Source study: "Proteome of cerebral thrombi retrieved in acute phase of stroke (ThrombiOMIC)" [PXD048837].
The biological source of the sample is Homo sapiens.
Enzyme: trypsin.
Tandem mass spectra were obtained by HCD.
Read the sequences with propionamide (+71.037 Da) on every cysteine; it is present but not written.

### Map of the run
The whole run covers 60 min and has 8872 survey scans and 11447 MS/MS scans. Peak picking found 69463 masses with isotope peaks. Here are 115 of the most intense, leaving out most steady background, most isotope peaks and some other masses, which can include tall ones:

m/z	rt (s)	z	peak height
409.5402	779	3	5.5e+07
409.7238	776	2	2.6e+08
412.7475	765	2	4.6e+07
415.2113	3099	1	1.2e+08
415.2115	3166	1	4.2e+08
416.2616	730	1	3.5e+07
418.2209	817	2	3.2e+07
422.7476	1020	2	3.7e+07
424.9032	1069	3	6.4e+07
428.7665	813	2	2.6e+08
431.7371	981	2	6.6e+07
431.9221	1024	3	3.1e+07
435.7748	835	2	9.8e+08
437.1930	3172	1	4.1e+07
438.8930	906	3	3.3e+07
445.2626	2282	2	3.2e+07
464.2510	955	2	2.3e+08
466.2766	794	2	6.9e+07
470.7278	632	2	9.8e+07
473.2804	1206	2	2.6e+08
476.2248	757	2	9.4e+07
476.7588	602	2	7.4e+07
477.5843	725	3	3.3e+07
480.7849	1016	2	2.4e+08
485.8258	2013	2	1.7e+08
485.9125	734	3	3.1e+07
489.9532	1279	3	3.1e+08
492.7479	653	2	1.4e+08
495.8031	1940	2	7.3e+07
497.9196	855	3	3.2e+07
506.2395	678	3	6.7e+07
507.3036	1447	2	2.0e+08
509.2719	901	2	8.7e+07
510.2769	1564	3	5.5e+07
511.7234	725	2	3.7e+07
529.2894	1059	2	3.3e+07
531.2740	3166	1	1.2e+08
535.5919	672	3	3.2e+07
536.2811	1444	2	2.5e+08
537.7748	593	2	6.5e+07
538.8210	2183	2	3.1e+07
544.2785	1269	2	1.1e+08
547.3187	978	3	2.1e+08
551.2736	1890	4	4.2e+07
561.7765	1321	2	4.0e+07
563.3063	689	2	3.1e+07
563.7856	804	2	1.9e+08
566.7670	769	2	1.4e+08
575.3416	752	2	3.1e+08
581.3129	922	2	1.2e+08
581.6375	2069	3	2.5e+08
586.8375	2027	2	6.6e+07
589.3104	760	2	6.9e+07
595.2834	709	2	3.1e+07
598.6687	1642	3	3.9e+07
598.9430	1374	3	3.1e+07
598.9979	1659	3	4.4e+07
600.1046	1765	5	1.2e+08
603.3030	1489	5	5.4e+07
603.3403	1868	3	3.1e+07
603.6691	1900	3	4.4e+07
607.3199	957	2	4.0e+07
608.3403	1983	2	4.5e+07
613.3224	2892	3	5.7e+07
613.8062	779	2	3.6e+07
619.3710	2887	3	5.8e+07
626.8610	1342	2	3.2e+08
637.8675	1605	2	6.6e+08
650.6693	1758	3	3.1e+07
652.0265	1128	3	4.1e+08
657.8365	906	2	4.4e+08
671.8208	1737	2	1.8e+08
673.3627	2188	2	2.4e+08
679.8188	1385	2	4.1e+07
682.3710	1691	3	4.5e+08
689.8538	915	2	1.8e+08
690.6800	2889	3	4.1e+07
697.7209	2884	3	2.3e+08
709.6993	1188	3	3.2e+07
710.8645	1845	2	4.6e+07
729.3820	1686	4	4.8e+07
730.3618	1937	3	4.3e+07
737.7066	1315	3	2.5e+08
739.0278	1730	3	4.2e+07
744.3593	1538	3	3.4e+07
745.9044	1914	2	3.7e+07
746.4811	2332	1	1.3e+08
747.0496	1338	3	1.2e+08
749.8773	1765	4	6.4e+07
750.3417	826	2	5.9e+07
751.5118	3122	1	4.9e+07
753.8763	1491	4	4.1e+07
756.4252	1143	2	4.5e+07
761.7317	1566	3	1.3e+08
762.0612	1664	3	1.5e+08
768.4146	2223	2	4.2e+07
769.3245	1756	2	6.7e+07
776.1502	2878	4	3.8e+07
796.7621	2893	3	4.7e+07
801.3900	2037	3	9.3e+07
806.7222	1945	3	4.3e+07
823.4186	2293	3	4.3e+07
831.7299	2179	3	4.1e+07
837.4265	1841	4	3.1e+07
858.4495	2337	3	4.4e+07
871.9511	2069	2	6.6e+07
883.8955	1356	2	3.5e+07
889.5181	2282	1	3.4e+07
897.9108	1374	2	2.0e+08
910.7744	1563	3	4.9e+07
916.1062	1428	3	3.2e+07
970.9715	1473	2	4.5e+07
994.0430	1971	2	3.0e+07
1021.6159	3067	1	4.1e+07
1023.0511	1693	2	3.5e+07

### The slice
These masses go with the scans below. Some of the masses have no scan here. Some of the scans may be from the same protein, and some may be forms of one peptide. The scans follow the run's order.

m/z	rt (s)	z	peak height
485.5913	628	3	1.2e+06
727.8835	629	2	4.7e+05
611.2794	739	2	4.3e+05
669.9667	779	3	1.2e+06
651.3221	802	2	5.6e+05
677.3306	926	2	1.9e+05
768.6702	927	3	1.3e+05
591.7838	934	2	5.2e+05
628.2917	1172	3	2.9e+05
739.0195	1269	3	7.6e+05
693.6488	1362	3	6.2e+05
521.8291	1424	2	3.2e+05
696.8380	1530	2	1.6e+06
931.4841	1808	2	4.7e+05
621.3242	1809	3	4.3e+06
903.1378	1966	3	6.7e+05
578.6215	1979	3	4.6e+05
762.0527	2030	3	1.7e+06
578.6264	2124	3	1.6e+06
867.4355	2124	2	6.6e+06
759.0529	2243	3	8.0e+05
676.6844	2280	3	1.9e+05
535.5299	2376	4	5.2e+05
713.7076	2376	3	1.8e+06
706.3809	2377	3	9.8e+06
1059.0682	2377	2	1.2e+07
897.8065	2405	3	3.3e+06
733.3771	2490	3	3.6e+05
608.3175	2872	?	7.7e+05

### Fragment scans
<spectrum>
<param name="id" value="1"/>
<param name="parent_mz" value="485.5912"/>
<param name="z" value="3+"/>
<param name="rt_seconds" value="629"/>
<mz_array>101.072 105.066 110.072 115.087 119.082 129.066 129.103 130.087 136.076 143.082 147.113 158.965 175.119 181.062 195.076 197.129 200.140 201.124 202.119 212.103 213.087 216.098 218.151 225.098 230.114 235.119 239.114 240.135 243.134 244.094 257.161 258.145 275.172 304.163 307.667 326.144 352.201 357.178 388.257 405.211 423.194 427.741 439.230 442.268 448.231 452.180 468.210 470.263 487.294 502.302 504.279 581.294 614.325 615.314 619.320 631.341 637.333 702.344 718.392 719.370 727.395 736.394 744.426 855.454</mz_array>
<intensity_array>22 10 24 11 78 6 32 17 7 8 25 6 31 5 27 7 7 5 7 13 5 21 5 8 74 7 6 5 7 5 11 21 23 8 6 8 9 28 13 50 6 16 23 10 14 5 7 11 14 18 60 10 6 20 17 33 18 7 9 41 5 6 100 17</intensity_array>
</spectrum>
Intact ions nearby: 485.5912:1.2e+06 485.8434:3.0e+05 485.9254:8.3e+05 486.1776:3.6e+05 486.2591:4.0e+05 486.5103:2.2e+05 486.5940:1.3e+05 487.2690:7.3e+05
Assignments: 175.119 = y1 | 304.163 = y2 | 405.211 = y3 | 504.279 = y4 | 719.370 = y6 | 352.201 = b3 | 439.230 = b4 | 637.333 = b6 | 736.394 = b7 | 614.325 = y5-H2O | 615.314 = y5-NH3 | 307.667 = y5-H2O^2 | 702.344 = y6-NH3 | 197.129 = b2-H2O | 619.320 = b6-H2O | 718.392 = b7-H2O | 101.072 = immonium Q | 110.072 = immonium H
First choice: ITHSPTVSQVTER (near certain)
Source protein: Ankyrin-1 (ANK1, P16157)

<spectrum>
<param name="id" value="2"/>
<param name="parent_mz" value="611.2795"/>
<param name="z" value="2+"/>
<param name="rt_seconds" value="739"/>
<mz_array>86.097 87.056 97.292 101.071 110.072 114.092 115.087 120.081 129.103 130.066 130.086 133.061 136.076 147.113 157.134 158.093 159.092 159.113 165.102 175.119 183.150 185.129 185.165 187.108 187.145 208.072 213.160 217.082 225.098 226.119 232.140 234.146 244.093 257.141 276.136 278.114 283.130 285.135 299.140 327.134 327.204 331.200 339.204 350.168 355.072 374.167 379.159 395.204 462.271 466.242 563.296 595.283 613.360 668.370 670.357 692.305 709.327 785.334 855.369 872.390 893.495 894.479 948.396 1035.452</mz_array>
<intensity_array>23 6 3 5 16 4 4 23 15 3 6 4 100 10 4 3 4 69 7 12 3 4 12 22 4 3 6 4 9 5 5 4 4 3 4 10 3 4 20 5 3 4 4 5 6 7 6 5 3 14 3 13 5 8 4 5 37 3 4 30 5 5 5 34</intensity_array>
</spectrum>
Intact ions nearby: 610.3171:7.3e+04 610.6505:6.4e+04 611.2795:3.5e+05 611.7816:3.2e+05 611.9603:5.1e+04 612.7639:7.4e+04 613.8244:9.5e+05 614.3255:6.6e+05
Assignments: 175.119 = y1 | 232.140 = y2 | 395.204 = y3 | 466.242 = y4 | 595.283 = y5 | 709.327 = y6 | 872.390 = y7 | 1035.452 = y8 | 187.108 = b2 | 350.168 = b3 | 158.093 = y1-NH3 | 692.305 = y6-NH3 | 855.369 = y7-NH3 | 159.113 = a2 | 244.093 = int NE | 278.114 = int YN | 299.140 = int YY-CO | 327.134 = int YY | 87.056 = immonium N | 136.076 = immonium Y
First choice: SVYYNEAYGR (near certain)
Source protein: Tubulin beta-1 chain (TUBB1, Q9H4B7)

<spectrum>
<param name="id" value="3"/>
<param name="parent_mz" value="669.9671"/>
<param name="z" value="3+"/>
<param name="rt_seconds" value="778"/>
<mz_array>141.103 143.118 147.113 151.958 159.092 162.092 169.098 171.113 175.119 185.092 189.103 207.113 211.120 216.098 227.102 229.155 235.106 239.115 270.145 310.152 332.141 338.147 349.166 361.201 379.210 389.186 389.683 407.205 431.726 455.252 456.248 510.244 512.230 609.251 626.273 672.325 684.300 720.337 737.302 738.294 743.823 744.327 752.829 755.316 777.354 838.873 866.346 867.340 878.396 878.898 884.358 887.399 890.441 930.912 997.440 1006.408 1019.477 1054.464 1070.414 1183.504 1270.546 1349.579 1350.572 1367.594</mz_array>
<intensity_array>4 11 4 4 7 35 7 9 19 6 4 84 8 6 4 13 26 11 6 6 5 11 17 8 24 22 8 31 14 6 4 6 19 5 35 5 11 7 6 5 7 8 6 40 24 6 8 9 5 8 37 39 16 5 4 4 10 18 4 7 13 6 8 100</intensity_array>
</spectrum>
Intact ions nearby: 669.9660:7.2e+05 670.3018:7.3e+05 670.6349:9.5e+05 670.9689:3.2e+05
Assignments: 175.119 = y1 | 349.166 = y2 | 512.230 = y3 | 626.273 = y4 | 755.316 = y5 | 884.358 = y6 | 997.440 = y7 | 1054.464 = y8 | 1183.504 = y9 | 1270.546 = y10 | 1367.594 = y11 | 684.300 = y11^2 | 752.829 = y12^2 | 838.873 = y14^2 | 887.399 = y15^2 | 930.912 = y16^2 | 235.106 = b2 | 332.141 = y2-NH3 | 609.251 = y4-NH3 | 737.302 = y5-H2O | 738.294 = y5-NH3 | 866.346 = y6-H2O | 1349.579 = y11-H2O | 1350.572 = y11-NH3 | 743.823 = y12-H2O^2 | 878.396 = y15-H2O^2 | 207.113 = a2 | 141.103 = int PA-CO | 143.118 = int GL-CO | 169.098 = int PA | 171.113 = int GL | 185.092 = int SP | 211.120 = int TH-CO | 239.115 = int TH | 270.145 = int PAT | 310.152 = int ATH | 407.205 = int PATH | 744.327 = y12-H2O^2+i | 878.898 = y15-H2O^2+i
First choice: FSPATHPSEGLEENYCR (near certain)
Source protein: Plasminogen (PLG, P00747)

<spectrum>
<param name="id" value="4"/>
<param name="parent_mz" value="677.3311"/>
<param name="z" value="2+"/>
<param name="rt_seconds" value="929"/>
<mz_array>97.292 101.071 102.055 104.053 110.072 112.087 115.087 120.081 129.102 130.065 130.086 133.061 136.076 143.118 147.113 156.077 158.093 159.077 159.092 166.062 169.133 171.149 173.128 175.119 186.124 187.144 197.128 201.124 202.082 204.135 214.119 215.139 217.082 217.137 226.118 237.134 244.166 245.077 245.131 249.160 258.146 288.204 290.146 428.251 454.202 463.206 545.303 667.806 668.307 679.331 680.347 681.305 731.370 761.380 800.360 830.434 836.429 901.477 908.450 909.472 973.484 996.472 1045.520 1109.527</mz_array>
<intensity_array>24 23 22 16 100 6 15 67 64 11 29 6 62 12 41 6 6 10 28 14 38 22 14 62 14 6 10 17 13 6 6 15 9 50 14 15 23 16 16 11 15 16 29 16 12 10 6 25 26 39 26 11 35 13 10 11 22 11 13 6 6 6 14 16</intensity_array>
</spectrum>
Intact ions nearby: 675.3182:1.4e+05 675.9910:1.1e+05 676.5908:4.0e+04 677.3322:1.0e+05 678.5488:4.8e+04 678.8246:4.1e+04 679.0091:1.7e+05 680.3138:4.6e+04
Assignments: 147.113 = y1 | 244.166 = y2 | 428.251 = y4 | 761.380 = y7 | 908.450 = y8 | 1109.527 = y10 | 245.131 = b2 | 129.102 = y1-H2O | 130.086 = y1-NH3 | 217.137 = a2 | 104.053 = immonium M | 120.081 = immonium F
First choice: IMNSFSVM[Oxidation]PSPK (near certain)
Source protein: Tubulin beta-1 chain (TUBB1, Q9H4B7)

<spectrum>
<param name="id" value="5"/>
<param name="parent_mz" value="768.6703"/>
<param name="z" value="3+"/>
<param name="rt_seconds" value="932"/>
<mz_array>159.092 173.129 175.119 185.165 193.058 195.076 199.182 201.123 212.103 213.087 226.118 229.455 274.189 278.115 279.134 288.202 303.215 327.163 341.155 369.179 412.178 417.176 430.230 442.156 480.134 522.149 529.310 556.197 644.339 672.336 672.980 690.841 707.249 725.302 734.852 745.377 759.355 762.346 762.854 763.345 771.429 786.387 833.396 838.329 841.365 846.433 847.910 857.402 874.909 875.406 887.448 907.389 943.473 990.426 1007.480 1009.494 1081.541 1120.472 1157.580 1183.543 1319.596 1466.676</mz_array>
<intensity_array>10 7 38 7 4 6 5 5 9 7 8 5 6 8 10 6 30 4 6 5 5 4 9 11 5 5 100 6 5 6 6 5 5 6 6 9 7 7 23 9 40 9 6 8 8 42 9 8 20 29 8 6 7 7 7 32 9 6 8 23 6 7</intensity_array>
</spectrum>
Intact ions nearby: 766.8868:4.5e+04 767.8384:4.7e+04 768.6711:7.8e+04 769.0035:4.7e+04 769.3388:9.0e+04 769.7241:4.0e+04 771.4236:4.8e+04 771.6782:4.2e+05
Assignments: 175.119 = y1 | 303.215 = y2 | 529.310 = y4 | 644.339 = y5 | 745.377 = y6 | 846.433 = y7 | 1009.494 = y8 | 1183.543 = y9 | 1466.676 = y11 | 762.346 = y12^2 | 874.909 = y14^2 | 212.103 = b2 | 556.197 = b5 | 838.329 = b8 | 195.076 = b2-NH3 | 213.087 = int PD | 226.118 = int PQ | 442.156 = int PDND | 159.092 = immonium W | 875.406 = y14^2+i
First choice: NPDNDPQGPWCYTTDPEKR (near certain)
Source protein: Plasminogen (PLG, P00747)

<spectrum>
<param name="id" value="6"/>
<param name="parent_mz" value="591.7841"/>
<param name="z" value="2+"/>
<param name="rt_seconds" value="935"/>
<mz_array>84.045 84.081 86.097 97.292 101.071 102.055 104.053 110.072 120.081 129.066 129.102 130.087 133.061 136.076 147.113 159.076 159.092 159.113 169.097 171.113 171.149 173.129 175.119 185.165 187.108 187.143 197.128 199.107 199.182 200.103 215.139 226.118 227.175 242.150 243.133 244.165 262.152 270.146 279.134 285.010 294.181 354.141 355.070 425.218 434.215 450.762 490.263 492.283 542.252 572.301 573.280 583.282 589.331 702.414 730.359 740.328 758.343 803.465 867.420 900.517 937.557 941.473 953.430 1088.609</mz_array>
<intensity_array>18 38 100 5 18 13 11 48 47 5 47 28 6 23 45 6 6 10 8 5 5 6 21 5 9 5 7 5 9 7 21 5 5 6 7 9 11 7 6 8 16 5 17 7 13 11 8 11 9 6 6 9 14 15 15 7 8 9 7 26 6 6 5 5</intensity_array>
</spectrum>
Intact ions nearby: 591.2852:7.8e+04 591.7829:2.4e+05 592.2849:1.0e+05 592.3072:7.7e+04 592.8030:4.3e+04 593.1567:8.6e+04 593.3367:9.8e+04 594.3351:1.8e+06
Assignments: 147.113 = y1 | 294.181 = y2 | 425.218 = y3 | 583.282 = y5 | 730.359 = y6 | 867.420 = y7 | 434.215 = y7^2 | 542.252 = y9^2 | 187.108 = b2 | 758.343 = b7 | 129.102 = y1-H2O | 130.087 = y1-NH3 | 169.097 = b2-H2O | 740.328 = b7-H2O | 159.113 = a2 | 354.141 = int SEH | 84.045 = immonium E-H2O | 84.081 = immonium K-NH3 | 102.055 = immonium E | 104.053 = immonium M | 110.072 = immonium H | 120.081 = immonium F
First choice: VSEHFSAMFK (near certain)
Source protein: Tubulin beta-1 chain (TUBB1, Q9H4B7)

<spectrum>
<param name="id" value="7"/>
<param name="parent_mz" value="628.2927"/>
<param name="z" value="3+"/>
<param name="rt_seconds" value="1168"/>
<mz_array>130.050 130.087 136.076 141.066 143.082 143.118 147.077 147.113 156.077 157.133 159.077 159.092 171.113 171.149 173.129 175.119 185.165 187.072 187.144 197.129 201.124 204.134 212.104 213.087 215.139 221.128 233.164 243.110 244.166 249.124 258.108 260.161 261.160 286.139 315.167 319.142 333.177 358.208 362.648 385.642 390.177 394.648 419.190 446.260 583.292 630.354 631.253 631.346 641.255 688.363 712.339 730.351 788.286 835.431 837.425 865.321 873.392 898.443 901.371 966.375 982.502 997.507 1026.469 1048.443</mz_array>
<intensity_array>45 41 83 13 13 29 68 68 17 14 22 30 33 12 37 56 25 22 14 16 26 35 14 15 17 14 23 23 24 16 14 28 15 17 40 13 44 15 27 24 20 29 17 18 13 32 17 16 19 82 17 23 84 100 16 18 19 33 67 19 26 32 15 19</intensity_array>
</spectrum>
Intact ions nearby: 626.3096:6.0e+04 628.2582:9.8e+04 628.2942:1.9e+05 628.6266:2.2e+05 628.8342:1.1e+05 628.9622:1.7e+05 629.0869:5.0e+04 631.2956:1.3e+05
Assignments: 147.113 = y1 | 204.134 = y2 | 333.177 = y3 | 446.260 = y4 | 631.346 = y6 | 688.363 = y7 | 835.431 = y8 | 982.502 = y9 | 641.255 = b6 | 788.286 = b7 | 394.648 = b7^2 | 901.371 = b8 | 1048.443 = b9 | 130.087 = y1-NH3 | 315.167 = y3-H2O | 213.087 = b2-H2O | 385.642 = b7-H2O^2 | 243.110 = int GNA | 319.142 = int FGN | 390.177 = int FGNA
First choice: TEHGSEM[Oxidation]LFFGNAIEGK (near certain)
Source protein: Apolipoprotein B-100 (APOB, P04114)

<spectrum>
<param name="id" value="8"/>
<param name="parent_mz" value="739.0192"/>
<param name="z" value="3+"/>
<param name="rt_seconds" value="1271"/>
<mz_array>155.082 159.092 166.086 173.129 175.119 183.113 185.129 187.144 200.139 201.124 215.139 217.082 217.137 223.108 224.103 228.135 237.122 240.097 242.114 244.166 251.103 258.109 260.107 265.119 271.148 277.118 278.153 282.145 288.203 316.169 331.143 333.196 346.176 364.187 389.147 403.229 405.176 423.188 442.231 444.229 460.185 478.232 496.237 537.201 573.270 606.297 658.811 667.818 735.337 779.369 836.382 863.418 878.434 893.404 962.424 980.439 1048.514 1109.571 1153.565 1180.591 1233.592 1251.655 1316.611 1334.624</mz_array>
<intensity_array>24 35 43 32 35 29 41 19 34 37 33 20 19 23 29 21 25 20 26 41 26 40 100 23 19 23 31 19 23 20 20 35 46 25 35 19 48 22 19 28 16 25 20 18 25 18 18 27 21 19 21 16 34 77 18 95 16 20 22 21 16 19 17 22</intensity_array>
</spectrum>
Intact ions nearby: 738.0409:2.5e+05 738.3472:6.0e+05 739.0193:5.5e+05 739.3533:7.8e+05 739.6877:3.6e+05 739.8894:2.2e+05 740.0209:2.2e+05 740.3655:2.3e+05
Assignments: 278.153 = y2 | 478.232 = y4 | 606.297 = y5 | 735.337 = y6 | 836.382 = y7 | 893.404 = y8 | 980.439 = y9 | 1334.624 = y13 | 667.818 = y13^2 | 251.103 = b2 | 364.187 = b3 | 962.424 = y9-H2O | 1316.611 = y13-H2O | 658.811 = y13-H2O^2 | 346.176 = b3-H2O | 863.418 = b8-H2O | 223.108 = a2 | 224.103 = int PGS-H2O | 242.114 = int PGS | 442.231 = int PGSLS | 460.185 = int QAEM
First choice: YSILSESTPGSLSGTEQAEMK (near certain)
Source protein: Ankyrin-1 (ANK1, P16157)

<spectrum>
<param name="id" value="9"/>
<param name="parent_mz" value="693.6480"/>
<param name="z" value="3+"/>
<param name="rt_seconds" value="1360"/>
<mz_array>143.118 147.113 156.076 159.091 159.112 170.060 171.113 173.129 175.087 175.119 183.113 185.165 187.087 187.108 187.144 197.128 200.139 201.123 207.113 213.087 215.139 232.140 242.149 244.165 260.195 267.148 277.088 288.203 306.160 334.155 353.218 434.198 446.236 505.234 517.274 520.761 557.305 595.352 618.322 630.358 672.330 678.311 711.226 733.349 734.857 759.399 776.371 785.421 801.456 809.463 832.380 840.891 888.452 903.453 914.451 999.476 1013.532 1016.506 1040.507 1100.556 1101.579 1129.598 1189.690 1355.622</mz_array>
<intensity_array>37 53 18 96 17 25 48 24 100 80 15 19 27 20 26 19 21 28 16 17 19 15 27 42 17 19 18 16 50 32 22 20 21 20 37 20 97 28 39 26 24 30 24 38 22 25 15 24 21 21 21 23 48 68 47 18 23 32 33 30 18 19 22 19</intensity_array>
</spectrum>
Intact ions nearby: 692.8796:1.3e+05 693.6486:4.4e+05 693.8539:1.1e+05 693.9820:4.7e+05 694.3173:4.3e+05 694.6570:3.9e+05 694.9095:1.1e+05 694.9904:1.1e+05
Assignments: 175.119 = y1 | 434.198 = y4 | 505.234 = y5 | 618.322 = y6 | 733.349 = y7 | 903.453 = y9 | 1040.507 = y10 | 520.761 = y10^2 | 1355.622 = y13 | 678.311 = y13^2 | 734.857 = y14^2 | 334.155 = b2 | 306.160 = a2 | 242.149 = int LAG | 159.091 = immonium W
First choice: FWEM[Oxidation]IGEEHGIDLAGSDR isolated at M+1 (near certain)
Source protein: Tubulin beta-1 chain (TUBB1, Q9H4B7)

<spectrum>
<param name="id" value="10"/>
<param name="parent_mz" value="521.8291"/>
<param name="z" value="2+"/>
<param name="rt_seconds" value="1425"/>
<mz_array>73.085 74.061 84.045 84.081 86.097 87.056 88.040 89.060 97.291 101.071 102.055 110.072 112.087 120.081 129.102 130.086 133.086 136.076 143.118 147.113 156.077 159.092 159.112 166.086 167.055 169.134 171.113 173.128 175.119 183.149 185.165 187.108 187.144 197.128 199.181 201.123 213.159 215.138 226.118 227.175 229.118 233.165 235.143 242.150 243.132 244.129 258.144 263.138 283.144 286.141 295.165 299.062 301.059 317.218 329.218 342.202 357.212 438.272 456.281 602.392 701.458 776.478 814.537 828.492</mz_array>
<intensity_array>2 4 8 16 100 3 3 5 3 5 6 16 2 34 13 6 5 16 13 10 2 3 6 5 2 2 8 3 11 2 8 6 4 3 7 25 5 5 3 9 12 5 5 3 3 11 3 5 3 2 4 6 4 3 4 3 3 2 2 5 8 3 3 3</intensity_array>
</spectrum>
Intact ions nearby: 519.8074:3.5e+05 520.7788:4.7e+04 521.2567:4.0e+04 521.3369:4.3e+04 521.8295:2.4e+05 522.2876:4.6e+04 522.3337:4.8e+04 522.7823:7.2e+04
Assignments: 147.113 = y1 | 317.218 = y3 | 602.392 = y6 | 701.458 = y7 | 814.537 = y8 | 229.118 = b2 | 342.202 = b3 | 129.102 = y1-H2O | 130.086 = y1-NH3 | 88.040 = a1 | 201.123 = a2 | 357.212 = int ATIA | 74.061 = immonium T | 84.081 = immonium K-NH3 | 86.097 = immonium L/I
First choice: DLIVATIAVK (near certain)
Source protein: Bifunctional purine biosynthesis protein ATIC (ATIC, P31939)

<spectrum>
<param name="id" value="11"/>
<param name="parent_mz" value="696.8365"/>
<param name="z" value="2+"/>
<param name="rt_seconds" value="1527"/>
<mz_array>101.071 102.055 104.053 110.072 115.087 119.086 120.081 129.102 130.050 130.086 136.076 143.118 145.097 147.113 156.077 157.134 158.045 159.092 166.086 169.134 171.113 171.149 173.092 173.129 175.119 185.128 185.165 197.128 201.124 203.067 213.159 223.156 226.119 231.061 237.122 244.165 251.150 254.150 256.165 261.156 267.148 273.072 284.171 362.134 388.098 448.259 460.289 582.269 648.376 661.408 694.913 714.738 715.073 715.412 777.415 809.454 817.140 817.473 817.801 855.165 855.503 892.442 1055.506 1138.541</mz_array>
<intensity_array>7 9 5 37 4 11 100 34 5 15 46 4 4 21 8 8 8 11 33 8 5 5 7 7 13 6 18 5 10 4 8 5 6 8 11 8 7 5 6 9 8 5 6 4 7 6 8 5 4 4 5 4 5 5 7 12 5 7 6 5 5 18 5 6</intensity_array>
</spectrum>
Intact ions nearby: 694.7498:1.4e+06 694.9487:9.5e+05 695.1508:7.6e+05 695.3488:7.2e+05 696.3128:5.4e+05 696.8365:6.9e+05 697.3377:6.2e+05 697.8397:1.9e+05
Assignments: 166.086 = y1 | 237.122 = y2 | 448.259 = b4 | 648.376 = b6 | 777.415 = b7 | 892.442 = b8 | 1055.506 = b9 | 1138.541 = b10-H2O | 102.055 = immonium E | 120.081 = immonium F | 136.076 = immonium Y
First choice: KGYVSLEDYTAF (near certain)
Source protein: Spectrin alpha chain, erythrocytic 1 (SPTA1, P02549)

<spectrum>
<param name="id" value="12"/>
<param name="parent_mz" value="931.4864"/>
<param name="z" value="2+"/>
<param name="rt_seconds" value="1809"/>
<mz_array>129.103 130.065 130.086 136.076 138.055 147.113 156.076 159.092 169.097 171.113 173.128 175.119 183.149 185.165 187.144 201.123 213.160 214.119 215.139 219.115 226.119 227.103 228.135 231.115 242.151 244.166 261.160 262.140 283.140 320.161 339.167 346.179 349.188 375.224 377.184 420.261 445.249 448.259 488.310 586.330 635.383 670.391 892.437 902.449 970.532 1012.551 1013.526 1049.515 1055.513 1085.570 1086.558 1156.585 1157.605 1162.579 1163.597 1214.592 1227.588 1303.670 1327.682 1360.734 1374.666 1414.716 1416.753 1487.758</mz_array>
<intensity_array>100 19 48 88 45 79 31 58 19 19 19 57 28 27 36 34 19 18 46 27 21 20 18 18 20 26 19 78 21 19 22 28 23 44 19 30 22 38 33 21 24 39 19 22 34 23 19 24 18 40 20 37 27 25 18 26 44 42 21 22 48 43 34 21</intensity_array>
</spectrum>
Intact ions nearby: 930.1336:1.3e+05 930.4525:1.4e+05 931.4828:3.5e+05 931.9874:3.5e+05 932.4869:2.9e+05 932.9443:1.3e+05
Relative to scan 11, the neutral mass is about 469.30 Da heavier. The peaks in common include that scan's b4, b8 and b9. Moved by the same mass: that scan's y1 to 635.383 (y5 here).
Assignments: 147.113 = y1 | 262.140 = y2 | 375.224 = y3 | 488.310 = y4 | 635.383 = y5 | 970.532 = y8 | 1085.570 = y9 | 1214.592 = y10 | 1327.682 = y11 | 1414.716 = y12 | 349.188 = b3 | 448.259 = b4 | 892.437 = b8 | 1055.513 = b9 | 1227.588 = b11 | 1374.666 = b12 | 1487.758 = b13 | 129.103 = y1-H2O | 130.086 = y1-NH3 | 169.097 = b2-NH3 | 420.261 = a4 | 320.161 = int GYV | 136.076 = immonium Y
First choice: KGYVSLEDYTAFLIDK (near certain)
Source protein: Spectrin alpha chain, erythrocytic 1 (SPTA1, P02549)

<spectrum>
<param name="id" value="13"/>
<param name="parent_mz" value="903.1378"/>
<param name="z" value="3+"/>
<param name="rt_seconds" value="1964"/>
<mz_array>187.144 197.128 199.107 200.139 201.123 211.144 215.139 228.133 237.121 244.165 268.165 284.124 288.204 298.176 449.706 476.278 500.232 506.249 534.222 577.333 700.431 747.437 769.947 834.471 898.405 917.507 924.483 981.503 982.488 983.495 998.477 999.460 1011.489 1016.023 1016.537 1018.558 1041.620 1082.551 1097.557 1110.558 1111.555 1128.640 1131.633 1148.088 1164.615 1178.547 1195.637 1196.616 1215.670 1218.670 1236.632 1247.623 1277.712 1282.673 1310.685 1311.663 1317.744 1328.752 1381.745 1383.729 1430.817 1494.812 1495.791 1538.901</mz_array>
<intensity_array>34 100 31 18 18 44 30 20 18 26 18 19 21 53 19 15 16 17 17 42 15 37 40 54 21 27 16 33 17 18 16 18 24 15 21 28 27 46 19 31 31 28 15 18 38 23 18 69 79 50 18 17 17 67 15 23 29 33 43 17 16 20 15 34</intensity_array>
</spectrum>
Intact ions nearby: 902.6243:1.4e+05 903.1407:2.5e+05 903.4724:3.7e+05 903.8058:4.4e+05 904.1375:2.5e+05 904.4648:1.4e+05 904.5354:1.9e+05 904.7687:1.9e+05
Assignments: 288.204 = y2 | 476.278 = y4 | 577.333 = y5 | 747.437 = y7 | 834.471 = y8 | 981.503 = y9 | 1082.551 = y10 | 1195.637 = y11 | 1282.673 = y12 | 1381.745 = y13 | 1494.812 = y14 | 1016.023 = y19^2 | 1097.557 = y20^2 | 1148.088 = y21^2 | 1196.616 = y22^2 | 215.139 = b2 | 917.507 = y9-CH4SO | 1018.558 = y10-CH4SO | 1131.633 = y11-CH4SO | 1218.670 = y12-CH4SO | 1317.744 = y13-CH4SO | 1430.817 = y14-CH4SO | 1164.615 = y22-CH4SO^2 | 197.128 = b2-H2O | 298.176 = b3-H2O | 187.144 = a2 | 199.107 = int TP | 200.139 = int LN-CO | 201.123 = int SL | 228.133 = int LN | 534.222 = int PTYGD
First choice: LTTPTYGDLNHLVSLTM[Oxidation]SGITTSLR (near certain)
Source protein: Tubulin beta-1 chain (TUBB1, Q9H4B7)

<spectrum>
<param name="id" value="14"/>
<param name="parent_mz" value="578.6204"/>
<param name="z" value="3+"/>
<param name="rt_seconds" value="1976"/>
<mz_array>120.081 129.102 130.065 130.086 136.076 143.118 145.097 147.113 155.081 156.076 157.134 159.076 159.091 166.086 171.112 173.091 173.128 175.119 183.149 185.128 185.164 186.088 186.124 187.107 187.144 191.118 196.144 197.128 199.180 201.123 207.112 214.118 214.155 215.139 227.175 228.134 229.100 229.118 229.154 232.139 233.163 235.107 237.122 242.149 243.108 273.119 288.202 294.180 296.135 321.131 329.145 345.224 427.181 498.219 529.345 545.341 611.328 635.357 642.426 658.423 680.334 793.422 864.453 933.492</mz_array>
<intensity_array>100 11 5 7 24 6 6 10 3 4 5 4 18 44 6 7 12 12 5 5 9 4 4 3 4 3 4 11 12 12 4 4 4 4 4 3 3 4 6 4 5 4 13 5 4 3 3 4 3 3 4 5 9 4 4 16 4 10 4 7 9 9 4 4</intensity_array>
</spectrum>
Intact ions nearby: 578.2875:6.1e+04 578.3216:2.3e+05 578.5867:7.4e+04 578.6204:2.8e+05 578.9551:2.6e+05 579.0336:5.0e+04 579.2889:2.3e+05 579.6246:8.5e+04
Assignments: no ion series assigned
First choice: no reliable match

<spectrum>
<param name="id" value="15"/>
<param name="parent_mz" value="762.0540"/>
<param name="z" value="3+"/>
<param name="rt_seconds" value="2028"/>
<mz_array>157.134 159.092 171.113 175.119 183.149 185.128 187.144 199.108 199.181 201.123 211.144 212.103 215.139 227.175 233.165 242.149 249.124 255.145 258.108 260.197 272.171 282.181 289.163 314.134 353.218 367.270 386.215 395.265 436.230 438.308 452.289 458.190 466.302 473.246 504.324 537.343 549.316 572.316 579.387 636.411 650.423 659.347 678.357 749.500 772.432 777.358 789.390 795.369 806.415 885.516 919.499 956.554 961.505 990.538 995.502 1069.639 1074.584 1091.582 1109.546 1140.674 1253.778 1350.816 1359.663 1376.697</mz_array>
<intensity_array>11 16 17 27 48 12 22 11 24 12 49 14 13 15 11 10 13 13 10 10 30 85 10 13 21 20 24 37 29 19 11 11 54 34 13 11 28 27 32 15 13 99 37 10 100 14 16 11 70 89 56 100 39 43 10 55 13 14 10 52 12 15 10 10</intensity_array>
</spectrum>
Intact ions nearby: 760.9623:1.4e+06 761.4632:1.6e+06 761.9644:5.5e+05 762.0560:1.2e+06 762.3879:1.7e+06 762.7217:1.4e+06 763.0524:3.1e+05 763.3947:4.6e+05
Assignments: 175.119 = y1 | 289.163 = y2 | 436.230 = y3 | 549.316 = y4 | 678.357 = y5 | 806.415 = y6 | 919.499 = y7 | 990.538 = y8 | 1091.582 = y9 | 1376.697 = y12 | 171.113 = b2 | 795.369 = b8 | 789.390 = y6-NH3 | 1359.663 = y12-NH3 | 777.358 = b8-H2O
First choice: GLSM[Oxidation]AATFIGNNTAIQEIFNR (near certain)
Source protein: Tubulin beta-1 chain (TUBB1, Q9H4B7)

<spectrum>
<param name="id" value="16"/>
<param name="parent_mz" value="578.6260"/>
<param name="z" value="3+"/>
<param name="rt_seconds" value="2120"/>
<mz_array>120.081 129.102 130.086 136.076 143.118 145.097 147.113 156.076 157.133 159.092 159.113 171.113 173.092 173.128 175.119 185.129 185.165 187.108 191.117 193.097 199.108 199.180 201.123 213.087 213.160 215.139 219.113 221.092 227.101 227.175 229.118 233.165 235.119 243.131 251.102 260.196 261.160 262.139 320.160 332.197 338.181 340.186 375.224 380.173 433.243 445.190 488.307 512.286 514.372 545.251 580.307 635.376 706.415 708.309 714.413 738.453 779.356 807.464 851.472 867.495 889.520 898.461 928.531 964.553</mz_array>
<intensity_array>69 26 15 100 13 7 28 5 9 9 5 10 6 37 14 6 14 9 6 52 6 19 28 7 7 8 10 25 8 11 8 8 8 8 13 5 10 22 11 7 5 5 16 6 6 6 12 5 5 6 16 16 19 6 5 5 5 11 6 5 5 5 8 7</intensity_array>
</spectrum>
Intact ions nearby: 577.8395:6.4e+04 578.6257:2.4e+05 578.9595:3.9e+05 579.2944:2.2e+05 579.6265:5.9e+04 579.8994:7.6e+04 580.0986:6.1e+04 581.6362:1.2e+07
Compared with scan 12, the neutral mass is about 128.10 Da lighter. Shared peaks include that scan's y1, y2, y3, y4 and y5. Moved by the same mass: that scan's b3 to 221.092 (b2 here), b4 to 320.160 (b3 here).
Assignments: 147.113 = y1 | 262.139 = y2 | 375.224 = y3 | 488.307 = y4 | 635.376 = y5 | 706.415 = y6 | 807.464 = y7 | 221.092 = b2 | 320.160 = b3 | 129.102 = y1-H2O | 130.086 = y1-NH3 | 193.097 = a2 | 145.097 = int TA-CO | 159.113 = int VS-CO | 173.092 = int TA | 173.128 = int SL-CO | 187.108 = int VS | 191.117 = int AF-CO | 199.180 = int LI-CO | 201.123 = int SL | 219.113 = int AF | 227.175 = int LI | 229.118 = int ID | 233.165 = int FL-CO | 261.160 = int FL | 332.197 = int AFL | 433.243 = int TAFL | 445.190 = int SLED | 120.081 = immonium F | 136.076 = immonium Y
First choice: GYVSLEDYTAFLIDK (near certain)
Source protein: Spectrin alpha chain, erythrocytic 1 (SPTA1, P02549)

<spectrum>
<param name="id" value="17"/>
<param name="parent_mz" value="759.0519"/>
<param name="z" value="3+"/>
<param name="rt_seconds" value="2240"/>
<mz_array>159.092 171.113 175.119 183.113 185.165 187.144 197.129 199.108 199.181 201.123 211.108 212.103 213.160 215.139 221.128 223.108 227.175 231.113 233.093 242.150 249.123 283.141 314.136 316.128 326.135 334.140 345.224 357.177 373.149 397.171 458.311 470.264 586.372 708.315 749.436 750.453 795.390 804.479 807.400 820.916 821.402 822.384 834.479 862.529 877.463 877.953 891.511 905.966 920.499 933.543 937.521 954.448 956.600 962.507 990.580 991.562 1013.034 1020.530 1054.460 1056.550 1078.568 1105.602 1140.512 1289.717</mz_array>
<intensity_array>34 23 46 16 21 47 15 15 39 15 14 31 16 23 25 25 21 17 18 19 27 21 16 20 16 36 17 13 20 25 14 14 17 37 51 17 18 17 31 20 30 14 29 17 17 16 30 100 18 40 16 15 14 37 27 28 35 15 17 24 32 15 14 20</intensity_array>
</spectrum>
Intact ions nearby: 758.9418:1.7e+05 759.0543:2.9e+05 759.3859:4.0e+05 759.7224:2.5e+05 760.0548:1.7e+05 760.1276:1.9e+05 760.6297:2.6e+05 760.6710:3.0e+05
Assignments: 175.119 = y1 | 345.224 = y3 | 458.311 = y4 | 586.372 = y5 | 749.436 = y6 | 862.529 = y7 | 990.580 = y8 | 820.916 = y13^2 | 877.463 = y14^2 | 905.966 = y15^2 | 1013.034 = y17^2 | 1056.550 = y18^2 | 962.507 = b9 | 233.093 = b2-H2O | 334.140 = b3-H2O | 223.108 = a2 | 242.150 = int GLA | 159.092 = immonium W
First choice: YSTIGLAQQWDQLYQLGLR, carrying a sodium ion in place of a proton (+21.982 Da) at an undetermined site (very likely)
Source protein: Spectrin alpha chain, erythrocytic 1 (SPTA1, P02549)

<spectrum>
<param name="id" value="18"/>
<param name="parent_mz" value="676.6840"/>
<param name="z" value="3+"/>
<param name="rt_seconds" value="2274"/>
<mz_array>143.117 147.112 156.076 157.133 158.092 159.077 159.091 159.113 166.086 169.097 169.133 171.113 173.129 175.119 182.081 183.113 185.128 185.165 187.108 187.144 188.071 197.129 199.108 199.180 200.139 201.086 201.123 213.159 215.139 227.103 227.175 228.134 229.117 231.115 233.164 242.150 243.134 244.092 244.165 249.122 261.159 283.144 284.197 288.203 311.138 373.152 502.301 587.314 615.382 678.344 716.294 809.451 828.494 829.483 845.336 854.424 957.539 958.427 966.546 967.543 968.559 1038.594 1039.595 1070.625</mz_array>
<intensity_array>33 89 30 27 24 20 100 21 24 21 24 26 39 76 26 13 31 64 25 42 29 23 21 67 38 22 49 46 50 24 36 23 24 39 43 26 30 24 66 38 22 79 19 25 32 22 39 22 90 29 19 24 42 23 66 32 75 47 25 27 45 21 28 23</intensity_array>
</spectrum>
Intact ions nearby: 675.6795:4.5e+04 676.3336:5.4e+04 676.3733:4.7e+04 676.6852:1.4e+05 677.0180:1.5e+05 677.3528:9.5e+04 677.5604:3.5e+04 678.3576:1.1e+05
Assignments: 175.119 = y1 | 502.301 = y4 | 615.382 = y5 | 828.494 = y7 | 957.539 = y8 | 1070.625 = y9 | 716.294 = b7 | 845.336 = b8 | 958.427 = b9 | 158.092 = y1-NH3
First choice: GHYTEGAELIENVLEVVR (very likely)
Source protein: Tubulin beta-1 chain (TUBB1, Q9H4B7)

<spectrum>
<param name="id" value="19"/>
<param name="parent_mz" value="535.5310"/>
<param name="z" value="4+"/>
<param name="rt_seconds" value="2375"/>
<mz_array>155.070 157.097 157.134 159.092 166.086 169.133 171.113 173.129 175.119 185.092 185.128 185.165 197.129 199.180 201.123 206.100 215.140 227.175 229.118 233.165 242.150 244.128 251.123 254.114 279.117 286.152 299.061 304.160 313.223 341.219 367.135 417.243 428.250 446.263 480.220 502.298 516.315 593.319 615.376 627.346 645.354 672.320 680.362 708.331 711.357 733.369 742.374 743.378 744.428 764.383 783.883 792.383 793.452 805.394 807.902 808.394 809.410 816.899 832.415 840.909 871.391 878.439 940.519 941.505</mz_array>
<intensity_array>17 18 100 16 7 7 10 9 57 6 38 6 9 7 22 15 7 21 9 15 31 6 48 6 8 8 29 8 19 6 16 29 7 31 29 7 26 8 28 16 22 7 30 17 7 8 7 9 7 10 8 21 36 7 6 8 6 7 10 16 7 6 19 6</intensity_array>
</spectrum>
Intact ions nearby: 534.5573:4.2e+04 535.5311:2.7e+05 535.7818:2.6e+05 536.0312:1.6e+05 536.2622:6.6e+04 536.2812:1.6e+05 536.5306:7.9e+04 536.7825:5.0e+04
Assignments: no ion series assigned
First choice: unassigned

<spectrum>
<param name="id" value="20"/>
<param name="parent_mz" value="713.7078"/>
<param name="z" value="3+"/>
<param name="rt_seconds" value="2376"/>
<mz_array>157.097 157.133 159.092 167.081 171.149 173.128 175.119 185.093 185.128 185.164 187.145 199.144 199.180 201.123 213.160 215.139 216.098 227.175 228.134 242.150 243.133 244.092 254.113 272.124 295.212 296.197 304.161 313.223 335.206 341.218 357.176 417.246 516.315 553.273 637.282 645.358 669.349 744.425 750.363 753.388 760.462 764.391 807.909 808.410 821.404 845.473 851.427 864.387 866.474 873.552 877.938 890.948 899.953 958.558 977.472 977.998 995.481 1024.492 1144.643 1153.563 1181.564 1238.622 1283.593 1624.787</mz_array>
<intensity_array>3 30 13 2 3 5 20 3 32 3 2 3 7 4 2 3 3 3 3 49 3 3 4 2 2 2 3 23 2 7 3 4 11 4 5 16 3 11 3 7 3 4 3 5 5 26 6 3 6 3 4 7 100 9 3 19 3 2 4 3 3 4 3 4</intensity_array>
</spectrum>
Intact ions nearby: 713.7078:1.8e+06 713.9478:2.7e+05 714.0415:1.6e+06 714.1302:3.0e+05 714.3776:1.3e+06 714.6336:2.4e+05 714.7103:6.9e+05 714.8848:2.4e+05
Assignments: no ion series assigned
First choice: unassigned

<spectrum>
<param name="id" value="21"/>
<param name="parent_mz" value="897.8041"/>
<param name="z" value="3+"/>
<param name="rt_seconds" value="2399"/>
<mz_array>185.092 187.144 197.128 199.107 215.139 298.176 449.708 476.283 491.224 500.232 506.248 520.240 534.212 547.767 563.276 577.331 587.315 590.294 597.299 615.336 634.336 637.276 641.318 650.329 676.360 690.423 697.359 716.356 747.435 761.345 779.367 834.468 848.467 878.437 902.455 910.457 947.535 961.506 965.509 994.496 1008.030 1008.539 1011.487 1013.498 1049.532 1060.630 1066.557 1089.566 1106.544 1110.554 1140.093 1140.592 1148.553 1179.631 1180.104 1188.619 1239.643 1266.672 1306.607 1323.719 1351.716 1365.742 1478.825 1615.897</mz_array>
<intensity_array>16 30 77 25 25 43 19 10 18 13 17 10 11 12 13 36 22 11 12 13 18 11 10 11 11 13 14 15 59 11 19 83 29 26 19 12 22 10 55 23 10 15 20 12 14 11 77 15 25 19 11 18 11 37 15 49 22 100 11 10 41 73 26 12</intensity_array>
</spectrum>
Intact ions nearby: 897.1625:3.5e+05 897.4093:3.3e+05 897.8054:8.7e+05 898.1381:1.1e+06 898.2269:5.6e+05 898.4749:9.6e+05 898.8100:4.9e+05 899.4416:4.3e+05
Against scan 13, the neutral mass is about 16.00 Da lighter. Shared peaks include scan 13's b2, y4, y5, y7 and y8. Moved by the same mass: scan 13's y9 to 965.509, y10 to 1066.557, y11 to 1179.631, y12 to 1266.672, y13 to 1365.742.
Assignments: 476.283 = y4 | 577.331 = y5 | 747.435 = y7 | 834.468 = y8 | 965.509 = y9 | 1066.557 = y10 | 1179.631 = y11 | 1266.672 = y12 | 1365.742 = y13 | 1478.825 = y14 | 1615.897 = y15 | 1008.030 = y19^2 | 1089.566 = y20^2 | 1140.093 = y21^2 | 1188.619 = y22^2 | 215.139 = b2 | 1049.532 = y10-NH3 | 1180.104 = y22-NH3^2 | 197.128 = b2-H2O | 298.176 = b3-H2O | 716.356 = b7-H2O | 187.144 = a2 | 199.107 = int TP | 1008.539 = y19^2+i | 1140.592 = y21^2+i
First choice: LTTPTYGDLNHLVSLTMSGITTSLR (near certain)
Source protein: Tubulin beta-1 chain (TUBB1, Q9H4B7)

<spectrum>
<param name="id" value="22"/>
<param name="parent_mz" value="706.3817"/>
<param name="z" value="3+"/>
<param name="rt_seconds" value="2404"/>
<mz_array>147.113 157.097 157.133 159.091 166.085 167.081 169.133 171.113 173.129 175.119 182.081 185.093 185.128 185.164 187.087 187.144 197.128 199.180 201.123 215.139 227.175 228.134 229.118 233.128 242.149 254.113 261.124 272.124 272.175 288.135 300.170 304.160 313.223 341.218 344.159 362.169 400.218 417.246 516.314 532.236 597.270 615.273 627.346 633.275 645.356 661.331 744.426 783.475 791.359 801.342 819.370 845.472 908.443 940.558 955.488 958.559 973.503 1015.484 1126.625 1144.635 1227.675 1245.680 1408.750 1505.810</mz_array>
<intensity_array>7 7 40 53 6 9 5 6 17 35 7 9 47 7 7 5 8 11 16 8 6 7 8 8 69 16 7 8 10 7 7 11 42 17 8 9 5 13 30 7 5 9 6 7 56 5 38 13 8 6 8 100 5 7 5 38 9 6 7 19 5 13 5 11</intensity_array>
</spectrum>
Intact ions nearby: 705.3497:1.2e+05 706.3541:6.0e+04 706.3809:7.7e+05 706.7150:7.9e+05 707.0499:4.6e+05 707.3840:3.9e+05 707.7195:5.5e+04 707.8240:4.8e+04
Assignments: 175.119 = y1 | 304.160 = y2 | 417.246 = y3 | 516.314 = y4 | 645.356 = y5 | 744.426 = y6 | 845.472 = y7 | 958.559 = y8 | 1144.635 = y9 | 1245.680 = y10 | 1408.750 = y11 | 1505.810 = y12 | 185.128 = b2 | 242.149 = b3 | 341.218 = b4 | 973.503 = b10 | 400.218 = y3-NH3 | 627.346 = y5-H2O | 1126.625 = y9-H2O | 1227.675 = y10-H2O | 955.488 = b10-H2O | 157.133 = a2 | 313.223 = a4 | 157.097 = int GV | 167.081 = int PS-H2O | 169.133 = int VP-CO | 171.113 = int LG | 173.129 = int TV-CO | 185.093 = int PS | 187.144 = int LT-CO | 197.128 = int VP | 201.123 = int TV | 215.139 = int LT | 229.118 = int VE | 233.128 = int PY-CO | 254.113 = int PSS-H2O | 261.124 = int PY | 272.124 = int PSS | 272.175 = int WL-CO | 288.135 = int TW | 300.170 = int WL | 344.159 = int PYT-H2O | 362.169 = int PYT | 532.236 = int PSSPY | 661.331 = int PYTWL | 159.091 = immonium W
First choice: ALGVPSSPYTWLTVEVLER (near certain)
Source protein: Spectrin alpha chain, erythrocytic 1 (SPTA1, P02549)

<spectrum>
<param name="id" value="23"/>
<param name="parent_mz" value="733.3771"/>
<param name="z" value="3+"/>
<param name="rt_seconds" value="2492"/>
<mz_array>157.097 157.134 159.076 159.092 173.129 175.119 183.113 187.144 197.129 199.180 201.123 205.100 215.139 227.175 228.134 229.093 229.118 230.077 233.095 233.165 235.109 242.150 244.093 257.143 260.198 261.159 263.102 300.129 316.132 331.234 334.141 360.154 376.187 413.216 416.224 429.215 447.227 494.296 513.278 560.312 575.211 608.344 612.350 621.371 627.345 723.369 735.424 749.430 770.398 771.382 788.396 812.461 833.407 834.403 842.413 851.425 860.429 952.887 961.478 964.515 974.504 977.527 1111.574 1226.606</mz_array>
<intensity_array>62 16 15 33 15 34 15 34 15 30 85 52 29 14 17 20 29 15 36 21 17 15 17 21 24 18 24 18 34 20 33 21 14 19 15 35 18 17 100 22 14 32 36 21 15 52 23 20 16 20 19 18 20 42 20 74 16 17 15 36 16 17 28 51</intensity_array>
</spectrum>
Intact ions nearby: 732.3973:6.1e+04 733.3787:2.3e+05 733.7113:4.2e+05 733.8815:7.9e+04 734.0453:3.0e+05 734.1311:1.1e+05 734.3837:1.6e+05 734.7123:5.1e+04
Assignments: 260.198 = y2 | 331.234 = y3 | 494.296 = y4 | 608.344 = y5 | 723.369 = y6 | 851.425 = y7 | 964.515 = y8 | 1111.574 = y9 | 1226.606 = y10 | 233.095 = b2 | 334.141 = b3 | 447.227 = b4 | 560.312 = b5 | 788.396 = b7 | 833.407 = y7-H2O | 834.403 = y7-NH3 | 974.504 = y17-H2O^2 | 316.132 = b3-H2O | 429.215 = b4-H2O | 842.413 = b8-NH3 | 205.100 = a2 | 187.144 = int TI-CO | 197.129 = int TI-H2O | 199.180 = int II-CO | 201.123 = int ID-CO | 215.139 = int TI | 227.175 = int II | 228.134 = int IN | 229.093 = int NN | 229.118 = int ID | 230.077 = int DN | 233.165 = int FI-CO | 235.109 = int YA | 242.150 = int IQ | 244.093 = int QD | 261.159 = int FI | 263.102 = int DF | 300.129 = int NNA | 376.187 = int IDF | 413.216 = int INNA
First choice: TMTIINNAIDFIQDNYALK (near certain)
Source protein: Multimerin-1 (MMRN1, Q13201)

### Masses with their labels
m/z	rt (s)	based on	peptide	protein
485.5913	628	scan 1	ITHSPTVSQVTER	ANK1
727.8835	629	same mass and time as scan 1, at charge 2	ITHSPTVSQVTER	ANK1
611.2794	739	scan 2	SVYYNEAYGR	TUBB1
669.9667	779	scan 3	FSPATHPSEGLEENYCR	PLG
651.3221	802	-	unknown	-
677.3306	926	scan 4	IMNSFSVM[Oxidation]PSPK	TUBB1
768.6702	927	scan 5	NPDNDPQGPWCYTTDPEKR	PLG
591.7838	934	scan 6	VSEHFSAMFK	TUBB1
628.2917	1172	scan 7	TEHGSEM[Oxidation]LFFGNAIEGK	APOB
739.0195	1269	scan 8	YSILSESTPGSLSGTEQAEMK	ANK1
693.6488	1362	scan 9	FWEM[Oxidation]IGEEHGIDLAGSDR isolated at M+1	TUBB1
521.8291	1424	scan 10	DLIVATIAVK	ATIC
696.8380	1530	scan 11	KGYVSLEDYTAF	SPTA1
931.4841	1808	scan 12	KGYVSLEDYTAFLIDK	SPTA1
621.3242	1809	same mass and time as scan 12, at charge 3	KGYVSLEDYTAFLIDK	SPTA1
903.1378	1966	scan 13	LTTPTYGDLNHLVSLTM[Oxidation]SGITTSLR	TUBB1
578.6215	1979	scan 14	unknown	-
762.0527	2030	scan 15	GLSM[Oxidation]AATFIGNNTAIQEIFNR	TUBB1
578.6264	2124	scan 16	GYVSLEDYTAFLIDK	SPTA1
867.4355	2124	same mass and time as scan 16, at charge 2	GYVSLEDYTAFLIDK	SPTA1
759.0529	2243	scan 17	YSTIGLAQQWDQLYQLGLR with a sodium ion in place of a proton (+21.982 Da) (unlocalised)	SPTA1
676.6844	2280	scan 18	GHYTEGAELIENVLEVVR	TUBB1
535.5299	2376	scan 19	unknown	-
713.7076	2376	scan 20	unknown	-
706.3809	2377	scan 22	ALGVPSSPYTWLTVEVLER	SPTA1
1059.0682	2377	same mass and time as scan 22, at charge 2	ALGVPSSPYTWLTVEVLER	SPTA1
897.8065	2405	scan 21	LTTPTYGDLNHLVSLTMSGITTSLR	TUBB1
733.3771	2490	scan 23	TMTIINNAIDFIQDNYALK	MMRN1
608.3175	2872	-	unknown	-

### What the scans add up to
- Scans 1 and 8: 2 peptides of Ankyrin-1 (ANK1, P16157). These scans cover residues 1386-1406 and 1683-1695 of its 1881 residues.
- Scans 2, 4, 6, 9, 13, 15, 18 and 21: 7 peptides of Tubulin beta-1 chain (TUBB1, Q9H4B7). These scans cover residues 20-37, 48-57, 104-121, 163-174, 217-241 and 360-390 of its 451 residues.
- Scans 3 and 5: 2 peptides of Plasminogen (PLG, P00747). These scans cover residues 137-172 of its 810 residues.
- Scans 11, 12, 16, 17 and 22: 5 peptides of Spectrin alpha chain, erythrocytic 1 (SPTA1, P02549). These scans cover residues 2111-2129, 2233-2251 and 2331-2346 of its 2419 residues.